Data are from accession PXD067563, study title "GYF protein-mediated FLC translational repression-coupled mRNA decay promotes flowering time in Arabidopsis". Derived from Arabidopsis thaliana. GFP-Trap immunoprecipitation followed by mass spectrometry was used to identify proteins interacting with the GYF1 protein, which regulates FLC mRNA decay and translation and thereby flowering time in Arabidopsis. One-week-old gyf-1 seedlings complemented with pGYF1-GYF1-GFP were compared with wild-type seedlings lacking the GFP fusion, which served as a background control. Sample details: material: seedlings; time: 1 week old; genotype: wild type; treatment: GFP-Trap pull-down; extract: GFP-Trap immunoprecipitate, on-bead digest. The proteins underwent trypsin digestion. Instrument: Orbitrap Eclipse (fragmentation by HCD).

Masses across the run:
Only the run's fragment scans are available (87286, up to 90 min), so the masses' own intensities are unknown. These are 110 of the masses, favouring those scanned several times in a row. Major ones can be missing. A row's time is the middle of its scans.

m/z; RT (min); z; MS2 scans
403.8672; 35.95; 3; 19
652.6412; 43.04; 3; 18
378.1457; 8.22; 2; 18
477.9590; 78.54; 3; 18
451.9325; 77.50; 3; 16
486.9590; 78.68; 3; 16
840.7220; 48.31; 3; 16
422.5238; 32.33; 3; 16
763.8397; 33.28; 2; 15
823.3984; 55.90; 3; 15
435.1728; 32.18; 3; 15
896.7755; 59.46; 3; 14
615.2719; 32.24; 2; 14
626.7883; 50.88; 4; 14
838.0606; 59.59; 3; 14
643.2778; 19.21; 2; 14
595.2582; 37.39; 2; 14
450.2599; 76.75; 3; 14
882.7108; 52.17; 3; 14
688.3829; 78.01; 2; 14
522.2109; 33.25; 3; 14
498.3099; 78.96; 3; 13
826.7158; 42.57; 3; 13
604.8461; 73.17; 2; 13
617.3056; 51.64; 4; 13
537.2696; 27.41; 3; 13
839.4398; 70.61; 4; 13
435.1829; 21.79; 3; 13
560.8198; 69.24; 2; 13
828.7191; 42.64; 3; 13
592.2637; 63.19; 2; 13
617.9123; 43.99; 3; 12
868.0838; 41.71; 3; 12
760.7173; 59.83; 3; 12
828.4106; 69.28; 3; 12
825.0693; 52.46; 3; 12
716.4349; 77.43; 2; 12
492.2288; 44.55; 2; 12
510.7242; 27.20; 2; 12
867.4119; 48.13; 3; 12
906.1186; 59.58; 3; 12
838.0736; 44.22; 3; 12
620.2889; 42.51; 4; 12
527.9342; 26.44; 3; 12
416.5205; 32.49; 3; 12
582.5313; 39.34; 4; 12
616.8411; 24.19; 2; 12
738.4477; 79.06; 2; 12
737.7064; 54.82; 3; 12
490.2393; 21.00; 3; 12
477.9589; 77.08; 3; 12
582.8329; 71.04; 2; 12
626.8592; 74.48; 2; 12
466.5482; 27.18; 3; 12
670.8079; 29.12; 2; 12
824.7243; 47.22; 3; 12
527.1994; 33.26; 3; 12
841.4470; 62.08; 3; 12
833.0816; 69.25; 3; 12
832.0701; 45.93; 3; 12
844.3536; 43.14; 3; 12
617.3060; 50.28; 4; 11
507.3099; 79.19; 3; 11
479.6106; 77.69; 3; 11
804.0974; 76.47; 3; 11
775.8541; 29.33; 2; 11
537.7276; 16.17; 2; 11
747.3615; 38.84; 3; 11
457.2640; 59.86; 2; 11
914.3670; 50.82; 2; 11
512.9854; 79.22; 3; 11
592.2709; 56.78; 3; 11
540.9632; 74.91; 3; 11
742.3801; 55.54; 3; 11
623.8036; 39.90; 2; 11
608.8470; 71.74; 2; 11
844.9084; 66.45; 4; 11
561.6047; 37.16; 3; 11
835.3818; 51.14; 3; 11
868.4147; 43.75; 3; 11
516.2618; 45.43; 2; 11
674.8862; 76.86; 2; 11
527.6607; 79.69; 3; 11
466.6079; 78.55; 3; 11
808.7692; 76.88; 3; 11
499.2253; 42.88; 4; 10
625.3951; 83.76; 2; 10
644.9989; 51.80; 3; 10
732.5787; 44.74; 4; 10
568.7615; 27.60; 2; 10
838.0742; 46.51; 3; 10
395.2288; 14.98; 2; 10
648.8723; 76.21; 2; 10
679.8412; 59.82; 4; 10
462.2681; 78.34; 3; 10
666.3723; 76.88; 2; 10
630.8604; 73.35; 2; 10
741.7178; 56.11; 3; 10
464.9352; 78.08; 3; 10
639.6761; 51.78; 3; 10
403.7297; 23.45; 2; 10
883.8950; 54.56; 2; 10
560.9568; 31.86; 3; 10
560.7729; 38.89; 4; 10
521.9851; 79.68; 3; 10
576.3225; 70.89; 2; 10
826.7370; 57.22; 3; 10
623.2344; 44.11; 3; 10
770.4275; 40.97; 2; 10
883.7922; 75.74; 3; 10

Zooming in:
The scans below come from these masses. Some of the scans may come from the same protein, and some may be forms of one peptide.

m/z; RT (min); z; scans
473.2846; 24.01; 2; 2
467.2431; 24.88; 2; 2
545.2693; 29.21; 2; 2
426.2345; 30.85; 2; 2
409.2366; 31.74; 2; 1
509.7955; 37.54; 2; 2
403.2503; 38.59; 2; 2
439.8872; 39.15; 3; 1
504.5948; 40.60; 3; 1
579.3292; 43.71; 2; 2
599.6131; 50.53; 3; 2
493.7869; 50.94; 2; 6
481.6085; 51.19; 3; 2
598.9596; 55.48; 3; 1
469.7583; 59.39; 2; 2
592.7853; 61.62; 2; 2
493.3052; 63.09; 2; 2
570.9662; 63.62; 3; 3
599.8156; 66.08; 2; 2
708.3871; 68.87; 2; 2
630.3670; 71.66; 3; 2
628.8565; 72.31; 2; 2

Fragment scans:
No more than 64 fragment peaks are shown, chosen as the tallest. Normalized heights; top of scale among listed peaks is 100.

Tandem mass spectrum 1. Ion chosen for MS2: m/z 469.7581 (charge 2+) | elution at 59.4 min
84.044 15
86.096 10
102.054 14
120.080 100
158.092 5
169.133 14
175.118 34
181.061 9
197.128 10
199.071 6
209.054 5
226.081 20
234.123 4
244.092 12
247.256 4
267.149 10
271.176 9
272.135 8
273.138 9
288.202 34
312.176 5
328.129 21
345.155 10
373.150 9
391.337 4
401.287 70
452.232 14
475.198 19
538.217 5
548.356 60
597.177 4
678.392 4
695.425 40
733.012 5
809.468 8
Peak identities: y1 +R (175.118); y2 +L (288.202); y3 +L (401.287); y4 +F (548.356); y5 +F (695.425); y6 +N (809.468); b2 +EN (244.092); y1-NH3 (158.092); y2-NH3 (271.176); y5-NH3 (678.392); b2-H2O (226.081); b3-H2O (373.150); a1 (102.054); Imm-E-H2O (84.044); Imm-L/I (86.096); Imm-F (120.080)
Best hit: ENFFLLR
P(correct): 99%
From: Serine/threonine-protein phosphatase PP1 isozyme 1 (TOPP1, P30366) (or a close relative)

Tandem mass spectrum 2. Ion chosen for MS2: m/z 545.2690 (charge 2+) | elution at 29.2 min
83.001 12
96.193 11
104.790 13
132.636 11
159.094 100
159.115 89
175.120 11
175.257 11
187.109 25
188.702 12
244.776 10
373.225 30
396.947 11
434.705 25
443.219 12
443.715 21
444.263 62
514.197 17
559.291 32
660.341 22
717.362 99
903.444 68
Peak identities: y1 +R (175.120); y3 +PT (373.225); y4 +A (444.263); y5 +D (559.291); y6 +T (660.341); y7 +G (717.362); y8 +W (903.444); b2 +SV (187.109); y8-H2O^2 (443.219); y8-NH3^2 (443.715); a2 (159.115); Imm-W (159.094)
Best hit: SVWGTDAPTR
P(correct): 99%
From: hypothetical protein (AT9943_LOCUS17567, A0A7G2F3G0)

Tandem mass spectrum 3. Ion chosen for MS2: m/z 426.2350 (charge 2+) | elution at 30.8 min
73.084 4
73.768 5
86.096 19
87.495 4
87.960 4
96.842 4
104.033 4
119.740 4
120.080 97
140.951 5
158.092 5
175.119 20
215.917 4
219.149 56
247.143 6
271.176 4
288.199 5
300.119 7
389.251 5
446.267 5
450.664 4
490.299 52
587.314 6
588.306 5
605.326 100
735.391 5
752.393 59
Peak identities: y1 +R (175.119); y2 +L (288.199); y3 +T (389.251); y4 +T (490.299); y5 +D (605.326); y6 +F (752.393); b2 +VF (247.143); y1-NH3 (158.092); y2-NH3 (271.176); y5-H2O (587.314); a2 (219.149); Imm-L/I (86.096); Imm-F (120.080)
Best hit: VFDTTLR
P(correct): 99%
From: Methylthioalkylmalate synthase 1, chloroplastic (MAM1, Q9FG67) (or a close relative)

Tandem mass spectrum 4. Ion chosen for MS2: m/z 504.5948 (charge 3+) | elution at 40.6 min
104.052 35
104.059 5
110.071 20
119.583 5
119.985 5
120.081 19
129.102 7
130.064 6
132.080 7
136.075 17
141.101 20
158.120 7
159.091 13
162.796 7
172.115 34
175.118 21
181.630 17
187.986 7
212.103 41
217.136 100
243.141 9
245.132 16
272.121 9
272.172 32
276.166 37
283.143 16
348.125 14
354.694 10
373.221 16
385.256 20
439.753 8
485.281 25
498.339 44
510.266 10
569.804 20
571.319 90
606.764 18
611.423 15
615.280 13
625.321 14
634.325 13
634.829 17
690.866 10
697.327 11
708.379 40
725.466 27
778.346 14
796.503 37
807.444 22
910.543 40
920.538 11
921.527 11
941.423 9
Peak identities: y1 +R (175.118); y2 +T (276.166); y3 +P (373.221); y5 +PT (571.319); y6 +H (708.379); y6^2 (354.694); y7 +V (807.444); y8 +I (920.538); y10^2 +SM (569.804); y11^2 +E (634.325); y12^2 +L (690.866); b2 +ML (245.132); y11-H2O^2 (625.321); a2 (217.136); int ESM (348.125); Imm-M (104.052); Imm-H (110.071); y11^2 iso1 (634.829)
Best hit: MLESMIVHPTPTR
P(correct): 99%
From: Plastidial pyruvate kinase 2 (PKP2, Q9FLW9)

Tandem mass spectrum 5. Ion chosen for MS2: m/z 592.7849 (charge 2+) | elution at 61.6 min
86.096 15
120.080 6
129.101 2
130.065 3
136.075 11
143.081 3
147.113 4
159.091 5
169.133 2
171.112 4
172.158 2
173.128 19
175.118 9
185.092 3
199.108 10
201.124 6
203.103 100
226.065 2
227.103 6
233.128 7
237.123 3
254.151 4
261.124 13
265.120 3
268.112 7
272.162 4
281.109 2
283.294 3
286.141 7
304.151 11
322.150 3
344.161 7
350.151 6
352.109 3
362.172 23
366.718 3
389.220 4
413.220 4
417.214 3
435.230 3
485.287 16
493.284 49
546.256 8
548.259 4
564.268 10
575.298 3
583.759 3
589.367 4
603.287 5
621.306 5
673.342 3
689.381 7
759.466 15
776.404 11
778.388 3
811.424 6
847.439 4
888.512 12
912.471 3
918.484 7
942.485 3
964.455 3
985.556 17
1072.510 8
Peak identities: y2 +PS (203.103); y3 +T (304.151); y5 +PY (564.268); b2 +LG (171.112); b3 +T (272.162); b4 +Y (435.230); b5 +W (621.306); y2-H2O (185.092); y3-H2O (286.141); y5-H2O (546.256); b3-H2O (254.151); b4-H2O (417.214); b5-H2O (603.287); b8-H2O (964.455); int PYT-H2O (344.161); int PYT (362.172); Imm-L/I (86.096); Imm-Y (136.075); Imm-W (159.091)
Best hit: LGTYWPYTPS
P(correct): 99%
From: Serine--glyoxylate aminotransferase (AGT1, Q56YA5)

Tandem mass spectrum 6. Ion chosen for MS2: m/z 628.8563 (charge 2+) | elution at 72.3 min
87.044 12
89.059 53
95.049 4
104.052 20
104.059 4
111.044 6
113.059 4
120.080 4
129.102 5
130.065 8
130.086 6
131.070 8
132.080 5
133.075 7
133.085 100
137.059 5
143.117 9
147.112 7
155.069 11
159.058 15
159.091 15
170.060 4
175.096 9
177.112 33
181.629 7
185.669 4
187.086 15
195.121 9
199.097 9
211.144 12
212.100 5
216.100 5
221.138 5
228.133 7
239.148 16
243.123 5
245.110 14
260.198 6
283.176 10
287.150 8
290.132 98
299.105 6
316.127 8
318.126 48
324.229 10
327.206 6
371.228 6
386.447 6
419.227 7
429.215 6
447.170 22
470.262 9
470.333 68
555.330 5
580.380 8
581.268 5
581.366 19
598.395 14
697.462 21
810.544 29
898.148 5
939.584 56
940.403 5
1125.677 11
Peak identities: y1 +K (147.112); y2 +L (260.198); y4 +PL (470.333); y5 +Q (598.395); y6 +V (697.462); y7 +L (810.544); y8 +E (939.584); y9 +W (1125.677); b2 +MW (318.126); b3 +E (447.170); y1-H2O (129.102); y1-NH3 (130.086); y5-NH3 (581.366); a2 (290.132); int PL (211.144); int VQ (228.133); int WE (316.127); int PLL (324.229); int WEL (429.215); int ELVQ (470.262); Imm-M (104.052); Imm-W (159.091)
Best hit: MWELVQPLLK
P(correct): 99%
From: Nucleic acid-binding, OB-fold-like protein (F24G16.250, Q9M1X8)

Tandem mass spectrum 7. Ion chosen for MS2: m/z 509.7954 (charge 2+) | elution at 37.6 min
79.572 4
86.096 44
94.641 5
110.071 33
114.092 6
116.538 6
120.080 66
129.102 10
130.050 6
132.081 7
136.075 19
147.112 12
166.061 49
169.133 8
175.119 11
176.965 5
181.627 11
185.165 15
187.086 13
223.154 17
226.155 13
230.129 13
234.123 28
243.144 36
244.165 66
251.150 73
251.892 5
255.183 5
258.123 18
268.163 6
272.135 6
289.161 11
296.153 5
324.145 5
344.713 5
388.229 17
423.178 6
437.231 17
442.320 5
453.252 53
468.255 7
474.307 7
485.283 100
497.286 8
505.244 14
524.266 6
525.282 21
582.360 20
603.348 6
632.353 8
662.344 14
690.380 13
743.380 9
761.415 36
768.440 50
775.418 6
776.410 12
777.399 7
Peak identities: y1 +K (147.112); y2 +P (244.165); y6 (582.360); y7 +W (768.440); y8^2 +H (453.252); b2 +IH (251.150); b3 +W (437.231); b6 +APG (662.344); b7 +L (775.418); y1-H2O (129.102); y2-H2O (226.155); a2 (223.154); int PGL (268.163); Imm-L/I (86.096); Imm-H (110.071)
Best hit: IHWAPGLPK
P(correct): 99%
From: Acetyl-coenzyme A synthetase, chloroplastic/glyoxysomal (ACS, B9DGD6)

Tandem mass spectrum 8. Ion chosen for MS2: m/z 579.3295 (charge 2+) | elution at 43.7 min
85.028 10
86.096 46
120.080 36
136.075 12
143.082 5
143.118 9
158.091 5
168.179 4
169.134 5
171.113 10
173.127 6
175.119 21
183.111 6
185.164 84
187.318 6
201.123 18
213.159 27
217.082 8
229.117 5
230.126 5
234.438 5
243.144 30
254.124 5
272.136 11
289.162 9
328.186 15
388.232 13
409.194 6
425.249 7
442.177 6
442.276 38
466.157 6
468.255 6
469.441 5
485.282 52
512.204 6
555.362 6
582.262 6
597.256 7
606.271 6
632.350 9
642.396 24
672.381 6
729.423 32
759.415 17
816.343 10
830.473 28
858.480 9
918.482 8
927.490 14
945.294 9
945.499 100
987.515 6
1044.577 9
Peak identities: y1 +R (175.119); y4 +PLG (442.276); y5 +L (555.362); y6 +S (642.396); y7 +S (729.423); y8 +T (830.473); y9 +D (945.499); b2 +LV (213.159); b3 +D (328.186); y1-NH3 (158.091); y4-NH3 (425.249); y9-H2O (927.490); a2 (185.164); int LG-CO (143.118); int LG (171.113); int SL-CO (173.127); int SL-H2O (183.111); int SL (201.123); int DT (217.082); Imm-L/I (86.096)
Best hit: LVDTSSLPLGR
P(correct): 99%
From: Thiocyanate methyltransferase 1 (HOL1, Q0WP12)

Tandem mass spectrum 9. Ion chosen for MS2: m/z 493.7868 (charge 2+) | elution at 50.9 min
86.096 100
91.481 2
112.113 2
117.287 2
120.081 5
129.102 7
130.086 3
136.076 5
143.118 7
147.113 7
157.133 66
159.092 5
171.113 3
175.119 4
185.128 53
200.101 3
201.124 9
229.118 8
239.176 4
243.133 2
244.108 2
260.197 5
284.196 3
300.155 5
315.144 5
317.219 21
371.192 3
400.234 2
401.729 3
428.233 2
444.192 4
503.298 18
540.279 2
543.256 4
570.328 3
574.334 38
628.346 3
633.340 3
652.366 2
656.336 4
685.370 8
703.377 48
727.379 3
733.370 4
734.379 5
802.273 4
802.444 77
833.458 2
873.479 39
Peak identities: y1 +K (147.113); y2 +L (260.197); y3 +G (317.219); y4 +W (503.298); y5 +A (574.334); y6 +E (703.377); y7 +V (802.444); y7^2 (401.729); y8 +A (873.479); b2 +LA (185.128); b3 +V (284.196); b7 (727.379); y1-H2O (129.102); y1-NH3 (130.086); y6-H2O (685.370); a2 (157.133); int AV-CO (143.118); int AV (171.113); int VE-CO (201.124); int VE (229.118); int WG (244.108); int AVE (300.155); int AWG (315.144); int AVEA (371.192); Imm-L/I (86.096); Imm-W (159.092)
Best hit: LAVEAWGLK
P(correct): 99%
From: Serine--glyoxylate aminotransferase (AGT1, Q56YA5)

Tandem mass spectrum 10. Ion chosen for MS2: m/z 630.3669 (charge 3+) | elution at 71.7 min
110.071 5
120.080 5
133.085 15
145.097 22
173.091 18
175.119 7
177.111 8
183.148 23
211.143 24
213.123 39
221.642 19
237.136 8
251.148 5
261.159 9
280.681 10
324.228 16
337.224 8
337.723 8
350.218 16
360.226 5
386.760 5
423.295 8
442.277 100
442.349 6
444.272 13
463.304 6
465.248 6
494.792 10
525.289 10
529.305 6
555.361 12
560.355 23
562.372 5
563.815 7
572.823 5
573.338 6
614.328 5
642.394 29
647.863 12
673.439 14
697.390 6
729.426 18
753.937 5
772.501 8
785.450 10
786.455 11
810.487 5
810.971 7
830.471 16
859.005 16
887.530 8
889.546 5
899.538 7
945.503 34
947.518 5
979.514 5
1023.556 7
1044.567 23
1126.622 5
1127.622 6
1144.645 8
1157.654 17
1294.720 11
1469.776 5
Against scan 8, this peptide measures about 731.43 Da heavier. Shared peaks include scan 8's y1, y4, y5, y6, y7, y8 and y9.
Peak identities: y1 +R (175.119); y4 +PLG (442.277); y4^2 (221.642); y5 +L (555.361); y6 +S (642.394); y7 +S (729.426); y8 +T (830.471); y9 +D (945.503); y10 +V (1044.567); y11 +L (1157.654); y12 +H (1294.720); y12^2 (647.863); y13^2 +V (697.390); y14^2 +I (753.937); y15^2 +L (810.487); y16^2 +P (859.005); b2 +AT (173.091); a2 (145.097); int PL-CO (183.148); int PL (211.143); int VH (237.136); int HL (251.148); int PLI (324.228); int IVH (350.218); int PLIV (423.295); int LIVH (463.304); int HLVD (465.248); int PLIVH (560.355); int PLIVHL (673.439); Imm-H (110.071)
Best hit: ATPLIVHLVDTSSLPLGR
P(correct): 99%
From: Thiocyanate methyltransferase 1 (HOL1, Q0WP12)

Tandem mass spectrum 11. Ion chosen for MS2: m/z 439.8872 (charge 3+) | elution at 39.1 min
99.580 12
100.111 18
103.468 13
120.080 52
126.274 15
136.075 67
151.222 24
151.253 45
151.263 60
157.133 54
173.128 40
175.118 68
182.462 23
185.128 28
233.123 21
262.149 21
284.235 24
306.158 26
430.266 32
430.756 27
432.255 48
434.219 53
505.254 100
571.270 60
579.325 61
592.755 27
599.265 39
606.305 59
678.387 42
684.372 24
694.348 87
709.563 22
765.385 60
Peak identities: y1 +R (175.118); y2 +M (306.158); y3 +Q (434.219); y4 +A (505.254); y5 +T (606.305); b6 (599.265); b7-H2O (694.348); a6 (571.270)
Best hit: LPTDDGLTAQMR
P(correct): 99%
From: Eukaryotic translation initiation factor 5A-2 (ELF5A-2, Q93VP3)

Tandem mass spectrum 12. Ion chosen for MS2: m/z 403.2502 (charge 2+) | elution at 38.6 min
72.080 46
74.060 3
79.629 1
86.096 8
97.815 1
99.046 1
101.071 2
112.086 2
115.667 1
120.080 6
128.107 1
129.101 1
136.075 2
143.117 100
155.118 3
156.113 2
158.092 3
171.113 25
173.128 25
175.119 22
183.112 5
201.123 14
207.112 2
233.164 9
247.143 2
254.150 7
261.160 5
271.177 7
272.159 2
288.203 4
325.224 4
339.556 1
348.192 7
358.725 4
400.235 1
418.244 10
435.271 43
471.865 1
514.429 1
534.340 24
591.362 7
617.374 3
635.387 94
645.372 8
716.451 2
Peak identities: y1 +R (175.119); y2 +I (288.203); y3 +F (435.271); y4 +V (534.340); y5 +T (635.387); b2 +AV (171.113); b3 +T (272.159); y1-NH3 (158.092); y2-NH3 (271.177); y3-NH3 (418.244); y5-H2O (617.374); y6-H2O (716.451); y6-H2O^2 (358.725); b3-H2O (254.150); a2 (143.117); int VT-CO (173.128); int VT-H2O (183.112); int VT (201.123); int FI-CO (233.164); int VF (247.143); int FI (261.160); int TVF (348.192); Imm-V (72.080); Imm-T (74.060); Imm-L/I (86.096); Imm-R-NH3 (112.086); Imm-F (120.080)
Best hit: AVTVFIR
P(correct): 99%
From: T-complex protein 1 subunit epsilon (CCT5, O04450)

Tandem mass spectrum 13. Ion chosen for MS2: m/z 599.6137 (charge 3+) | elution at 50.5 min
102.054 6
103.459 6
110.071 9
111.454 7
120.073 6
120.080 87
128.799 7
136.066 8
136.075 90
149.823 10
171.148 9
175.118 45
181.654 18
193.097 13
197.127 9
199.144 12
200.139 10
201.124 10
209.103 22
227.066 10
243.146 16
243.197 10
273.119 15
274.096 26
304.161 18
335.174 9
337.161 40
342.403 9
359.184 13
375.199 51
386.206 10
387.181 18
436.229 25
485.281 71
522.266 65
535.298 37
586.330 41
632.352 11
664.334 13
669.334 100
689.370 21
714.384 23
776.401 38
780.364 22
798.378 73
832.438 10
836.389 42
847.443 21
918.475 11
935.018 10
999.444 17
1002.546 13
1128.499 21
Peak identities: y1 +R (175.118); y2 +E (304.161); y3 +A (375.199); y4 +F (522.266); y5 +F (669.334); y5^2 (335.174); y6 +E (798.378); b2 +AH (209.103); b3 +Q (337.161); b4 +V (436.229); b5 +V (535.298); b6 +E (664.334); b8 +DG (836.389); b9 +Y (999.444); b10 +E (1128.499); y6-H2O (780.364); int VV-CO (171.148); int VV (199.144); Imm-E (102.054); Imm-H (110.071); Imm-F (120.080); Imm-Y (136.075)
Best hit: AHQVVEDGYEFFAER
P(correct): 99%
From: Serine/threonine-protein phosphatase PP1 isozyme 1 (TOPP1, P30366)

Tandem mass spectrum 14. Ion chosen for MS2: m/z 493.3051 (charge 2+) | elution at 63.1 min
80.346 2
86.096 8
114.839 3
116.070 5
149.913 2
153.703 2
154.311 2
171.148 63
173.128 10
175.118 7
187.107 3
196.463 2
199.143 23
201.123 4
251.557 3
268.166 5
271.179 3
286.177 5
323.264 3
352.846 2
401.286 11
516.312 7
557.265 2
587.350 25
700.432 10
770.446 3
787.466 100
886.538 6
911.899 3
Peak identities: y1 +R (175.118); y3 +LI (401.286); y4 +D (516.312); y5 +A (587.350); y6 +I (700.432); y7 +S (787.466); y8 +V (886.538); b2 +VV (199.143); b3 +S (286.177); y2-NH3 (271.179); y7-NH3 (770.446); b3-H2O (268.166); a2 (171.148); int SI-CO (173.128); int VS (187.107); int SI (201.123); Imm-L/I (86.096)
Best hit: VVSIADLIR
P(correct): 90%
Not ruled out: VVSIADILR 5%
These differ only by I and L, which have the same mass.
From: Bifunctional riboflavin biosynthesis protein RIBA 1, chloroplastic (RIBA1, P47924) (or a close relative)

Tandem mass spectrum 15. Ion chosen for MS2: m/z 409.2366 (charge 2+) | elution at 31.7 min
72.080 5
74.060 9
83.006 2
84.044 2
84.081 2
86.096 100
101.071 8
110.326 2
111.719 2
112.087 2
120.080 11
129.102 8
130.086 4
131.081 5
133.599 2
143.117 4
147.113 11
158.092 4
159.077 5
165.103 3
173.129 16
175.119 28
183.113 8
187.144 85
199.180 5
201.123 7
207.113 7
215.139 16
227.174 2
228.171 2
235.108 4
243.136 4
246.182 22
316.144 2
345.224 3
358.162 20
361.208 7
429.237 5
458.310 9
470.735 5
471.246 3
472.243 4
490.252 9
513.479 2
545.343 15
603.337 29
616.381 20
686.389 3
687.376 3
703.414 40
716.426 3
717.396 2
Peak identities: y1 +K (147.113); y2 +V (246.182); y3 +D (361.208); y4 +E (490.252); y5 +L (603.337); y6 +L (716.426); b2 +TL (215.139); y1-H2O (129.102); y1-NH3 (130.086); y2-H2O (228.171); y4-H2O (472.243); a1 (74.060); a2 (187.144); int LL-CO (199.180); int LL (227.174); int LE (243.136); int LED (358.162); int LLED (471.246); Imm-V (72.080); Imm-E-H2O (84.044); Imm-K-NH3 (84.081); Imm-L/I (86.096)
Best hit: TLLEDVK
P(correct): 99%
From: Serine--glyoxylate aminotransferase (AGT1, Q56YA5)

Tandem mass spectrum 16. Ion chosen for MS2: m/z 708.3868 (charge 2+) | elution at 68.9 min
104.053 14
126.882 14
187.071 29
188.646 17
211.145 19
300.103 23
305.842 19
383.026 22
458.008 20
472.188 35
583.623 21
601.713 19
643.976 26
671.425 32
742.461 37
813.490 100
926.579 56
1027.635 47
Peak identities: y6 (671.425); y7 +A (742.461); y8 +A (813.490); y9 +L (926.579); y10 +T (1027.635); b2 +EG (187.071); b3-H2O (300.103); b5-H2O (472.188); Imm-M (104.053)
Best hit: EGMATLAALNVLGR
P(correct): 90%
From: Glycerate dehydrogenase HPR, peroxisomal (HPR, Q9C9W5)

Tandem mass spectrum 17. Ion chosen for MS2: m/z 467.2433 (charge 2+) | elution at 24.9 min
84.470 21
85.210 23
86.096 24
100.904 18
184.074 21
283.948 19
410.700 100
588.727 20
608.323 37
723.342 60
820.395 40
Peak identities: y5 (608.323); y6 +D (723.342); y7 +P (820.395); y7^2 (410.700); Imm-L/I (86.096)
Best hit: LPDGNYVR
P(correct): 85%
From: Methylthioalkylmalate synthase 1, chloroplastic (MAM1, Q9FG67)

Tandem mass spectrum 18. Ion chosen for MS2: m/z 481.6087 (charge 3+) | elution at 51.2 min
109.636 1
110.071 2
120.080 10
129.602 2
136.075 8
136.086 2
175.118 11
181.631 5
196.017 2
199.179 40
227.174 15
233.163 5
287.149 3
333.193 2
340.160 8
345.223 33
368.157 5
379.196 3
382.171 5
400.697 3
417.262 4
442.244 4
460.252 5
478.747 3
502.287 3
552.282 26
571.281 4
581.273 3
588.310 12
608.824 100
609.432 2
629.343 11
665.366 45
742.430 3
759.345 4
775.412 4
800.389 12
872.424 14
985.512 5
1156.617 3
Peak identities: y1 +R (175.118); y3 +GL (345.223); y4 +N(+0.98) (460.252); y5 +Q (588.310); y7 +PD (800.389); y7^2 (400.697); y8^2 +R (478.747); y9^2 +F (552.282); y10^2 +L (608.824); y11^2 +L (665.366); b2 +IL (227.174); y5-NH3 (571.281); a2 (199.179); int LFR (417.262); Imm-F (120.080)
Best hit: ILLFRPDQN(+0.98)GLR
P(correct): 99%
From: Methionine aminotransferase BCAT4 (BCAT4, Q9LE06)

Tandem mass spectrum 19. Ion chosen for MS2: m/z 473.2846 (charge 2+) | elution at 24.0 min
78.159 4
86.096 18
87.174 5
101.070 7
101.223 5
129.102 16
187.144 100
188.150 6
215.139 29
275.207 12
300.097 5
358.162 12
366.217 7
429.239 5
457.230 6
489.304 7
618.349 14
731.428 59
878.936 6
Against scan 15, the neutral mass is about 128.10 Da heavier. Shared peaks include that scan's b2. Moved by the same mass: scan 15's y1 to 275.207 (y2 here), y3 to 489.304 (y4 here), y4 to 618.349 (y5 here), y5 to 731.428 (y6 here).
Peak identities: y2 +KK (275.207); y4 +DV (489.304); y5 +E (618.349); y6 +L (731.428); y6^2 (366.217); b2 +TL (215.139); y1-H2O (129.102); a2 (187.144); int LED (358.162); int LEDV (457.230); Imm-L/I (86.096)
Best hit: TLLEDVKK
P(correct): 98%
From: Serine--glyoxylate aminotransferase (AGT1, Q56YA5)

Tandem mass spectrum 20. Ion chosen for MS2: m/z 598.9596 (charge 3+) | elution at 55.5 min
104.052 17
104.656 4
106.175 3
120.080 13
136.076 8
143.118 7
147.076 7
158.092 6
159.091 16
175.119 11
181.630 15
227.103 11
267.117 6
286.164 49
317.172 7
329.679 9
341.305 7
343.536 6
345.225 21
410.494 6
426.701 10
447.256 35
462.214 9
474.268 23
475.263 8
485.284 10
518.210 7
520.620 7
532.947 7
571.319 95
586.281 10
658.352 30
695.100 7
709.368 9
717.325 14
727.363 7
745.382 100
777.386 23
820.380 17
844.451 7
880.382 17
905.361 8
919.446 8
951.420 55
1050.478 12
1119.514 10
Peak identities: y1 +R (175.119); y3 +VA (345.225); y4 +E (474.268); y5 +P (571.319); y5^2 (286.164); y6 +S (658.352); y6^2 (329.679); y7 +S (745.382); y8 +V (844.451); b5 (586.281); b6 +M (717.325); b7 +Y (880.382); b8 +A (951.420); y1-NH3 (158.092); b10-H2O (1119.514); int PE (227.103); Imm-M (104.052); Imm-F (120.080); Imm-Y (136.076)
Best hit: MGFLHMYAVSSPEVAR
P(correct): 99%
From: Cytochrome P450 84A1 (CYP84A1, Q42600)

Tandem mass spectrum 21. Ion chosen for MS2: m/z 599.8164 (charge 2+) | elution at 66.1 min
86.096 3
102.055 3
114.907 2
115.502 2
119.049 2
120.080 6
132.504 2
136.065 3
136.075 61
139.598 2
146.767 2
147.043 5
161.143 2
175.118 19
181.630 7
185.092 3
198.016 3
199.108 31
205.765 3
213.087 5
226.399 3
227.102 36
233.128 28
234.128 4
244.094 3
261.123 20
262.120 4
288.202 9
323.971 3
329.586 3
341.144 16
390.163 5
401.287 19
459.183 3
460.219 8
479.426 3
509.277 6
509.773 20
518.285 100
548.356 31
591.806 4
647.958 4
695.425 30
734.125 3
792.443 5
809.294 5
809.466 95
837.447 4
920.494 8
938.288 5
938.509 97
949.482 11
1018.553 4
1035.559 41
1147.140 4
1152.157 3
Against scan 1, this peptide measures about 260.12 Da heavier. Shared peaks include that scan's y1, y2, y3, y4, y5 and y6.
Peak identities: y1 +R (175.118); y2 +L (288.202); y3 +L (401.287); y4 +F (548.356); y5 +F (695.425); y6 +N (809.466); y7 +E (938.509); y8 +P (1035.559); y8^2 (518.285); b2 +YP (261.123); b3 +E (390.163); y6-NH3 (792.443); y7-H2O (920.494); y8-H2O^2 (509.277); y8-NH3^2 (509.773); a2 (233.128); int PE-CO (199.108); int PE (227.102); int EN (244.094); int NF (262.120); int PEN (341.144); Imm-L/I (86.096); Imm-E (102.055); Imm-F (120.080); Imm-Y (136.075)
Best hit: YPENFFLLR
P(correct): 99%
From: Serine/threonine-protein phosphatase PP1 isozyme 1 (TOPP1, P30366) (or a close relative)

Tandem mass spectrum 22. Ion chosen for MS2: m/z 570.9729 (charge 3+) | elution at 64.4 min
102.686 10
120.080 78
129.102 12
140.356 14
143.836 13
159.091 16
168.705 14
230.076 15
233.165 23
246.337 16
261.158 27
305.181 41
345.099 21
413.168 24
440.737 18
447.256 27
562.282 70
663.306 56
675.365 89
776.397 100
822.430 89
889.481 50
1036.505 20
Peak identities: y3 +TGK (305.181); y5 +AA (447.256); y6 +D (562.282); y7 +L (675.365); y8 +F (822.430); b6 (663.306); b7 +I (776.397); b8 +L (889.481); y1-H2O (129.102); b2-H2O^2 (120.080); int LF-CO (233.165); int LF (261.158)
Best hit: KQGFSDILFLDAATGK
P(correct): 90%
From: Methionine aminotransferase BCAT4 (BCAT4, Q9LE06)

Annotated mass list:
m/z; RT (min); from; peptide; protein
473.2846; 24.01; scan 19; TLLEDVKK; AGT1
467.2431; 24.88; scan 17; LPDGNYVR; MAM1
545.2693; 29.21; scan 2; SVWGTDAPTR; hypothetical protein (A0A7G2F3G0)
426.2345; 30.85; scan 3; VFDTTLR; MAM1 (or a close relative)
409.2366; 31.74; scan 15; TLLEDVK; AGT1
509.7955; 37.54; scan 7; IHWAPGLPK; ACS
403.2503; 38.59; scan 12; AVTVFIR; CCT5
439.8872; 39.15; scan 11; LPTDDGLTAQMR; ELF5A-2
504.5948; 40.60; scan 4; MLESMIVHPTPTR; PKP2
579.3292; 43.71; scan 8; LVDTSSLPLGR; HOL1
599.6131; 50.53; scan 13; AHQVVEDGYEFFAER; TOPP1
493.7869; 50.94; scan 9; LAVEAWGLK; AGT1
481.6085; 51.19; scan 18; ILLFRPDQN(+0.98)GLR; BCAT4
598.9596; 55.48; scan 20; MGFLHMYAVSSPEVAR; CYP84A1
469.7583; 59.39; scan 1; ENFFLLR; TOPP1 (or a close relative)
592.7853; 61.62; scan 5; LGTYWPYTPS; AGT1
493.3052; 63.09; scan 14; VVSIADLIR; RIBA1 (or a close relative)
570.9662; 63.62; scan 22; KQGFSDILFLDAATGK; BCAT4
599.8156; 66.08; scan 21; YPENFFLLR; TOPP1 (or a close relative)
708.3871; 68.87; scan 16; EGMATLAALNVLGR; HPR
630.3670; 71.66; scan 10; ATPLIVHLVDTSSLPLGR; HOL1
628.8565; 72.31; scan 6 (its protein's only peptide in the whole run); MWELVQPLLK; F24G16.250 (rests on one peptide)

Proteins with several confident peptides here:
- Scans 1, 13 and 21: 3 peptides of Serine/threonine-protein phosphatase PP1 isozyme 1 (TOPP1, P30366). These scans cover residues 127-135 and 259-273 of its 318 residues. 2 of the peptides could also come from a close relative.
- Scans 3 and 17: 2 peptides of Methylthioalkylmalate synthase 1, chloroplastic (MAM1, Q9FG67). These scans cover residues 79-93 of its 506 residues. 1 of the peptides could also come from a close relative.
- Scans 5, 9, 15 and 19: 4 peptides of Serine--glyoxylate aminotransferase (AGT1, Q56YA5). These scans cover residues 46-53, 243-252 and 287-295 of its 401 residues.
- Scans 8 and 10: 2 peptides of Thiocyanate methyltransferase 1 (HOL1, Q0WP12). These scans cover residues 52-69 of its 227 residues.
- Scans 18 and 22: 2 peptides of Methionine aminotransferase BCAT4 (BCAT4, Q9LE06). These scans cover residues 86-97 and 215-230 of its 354 residues.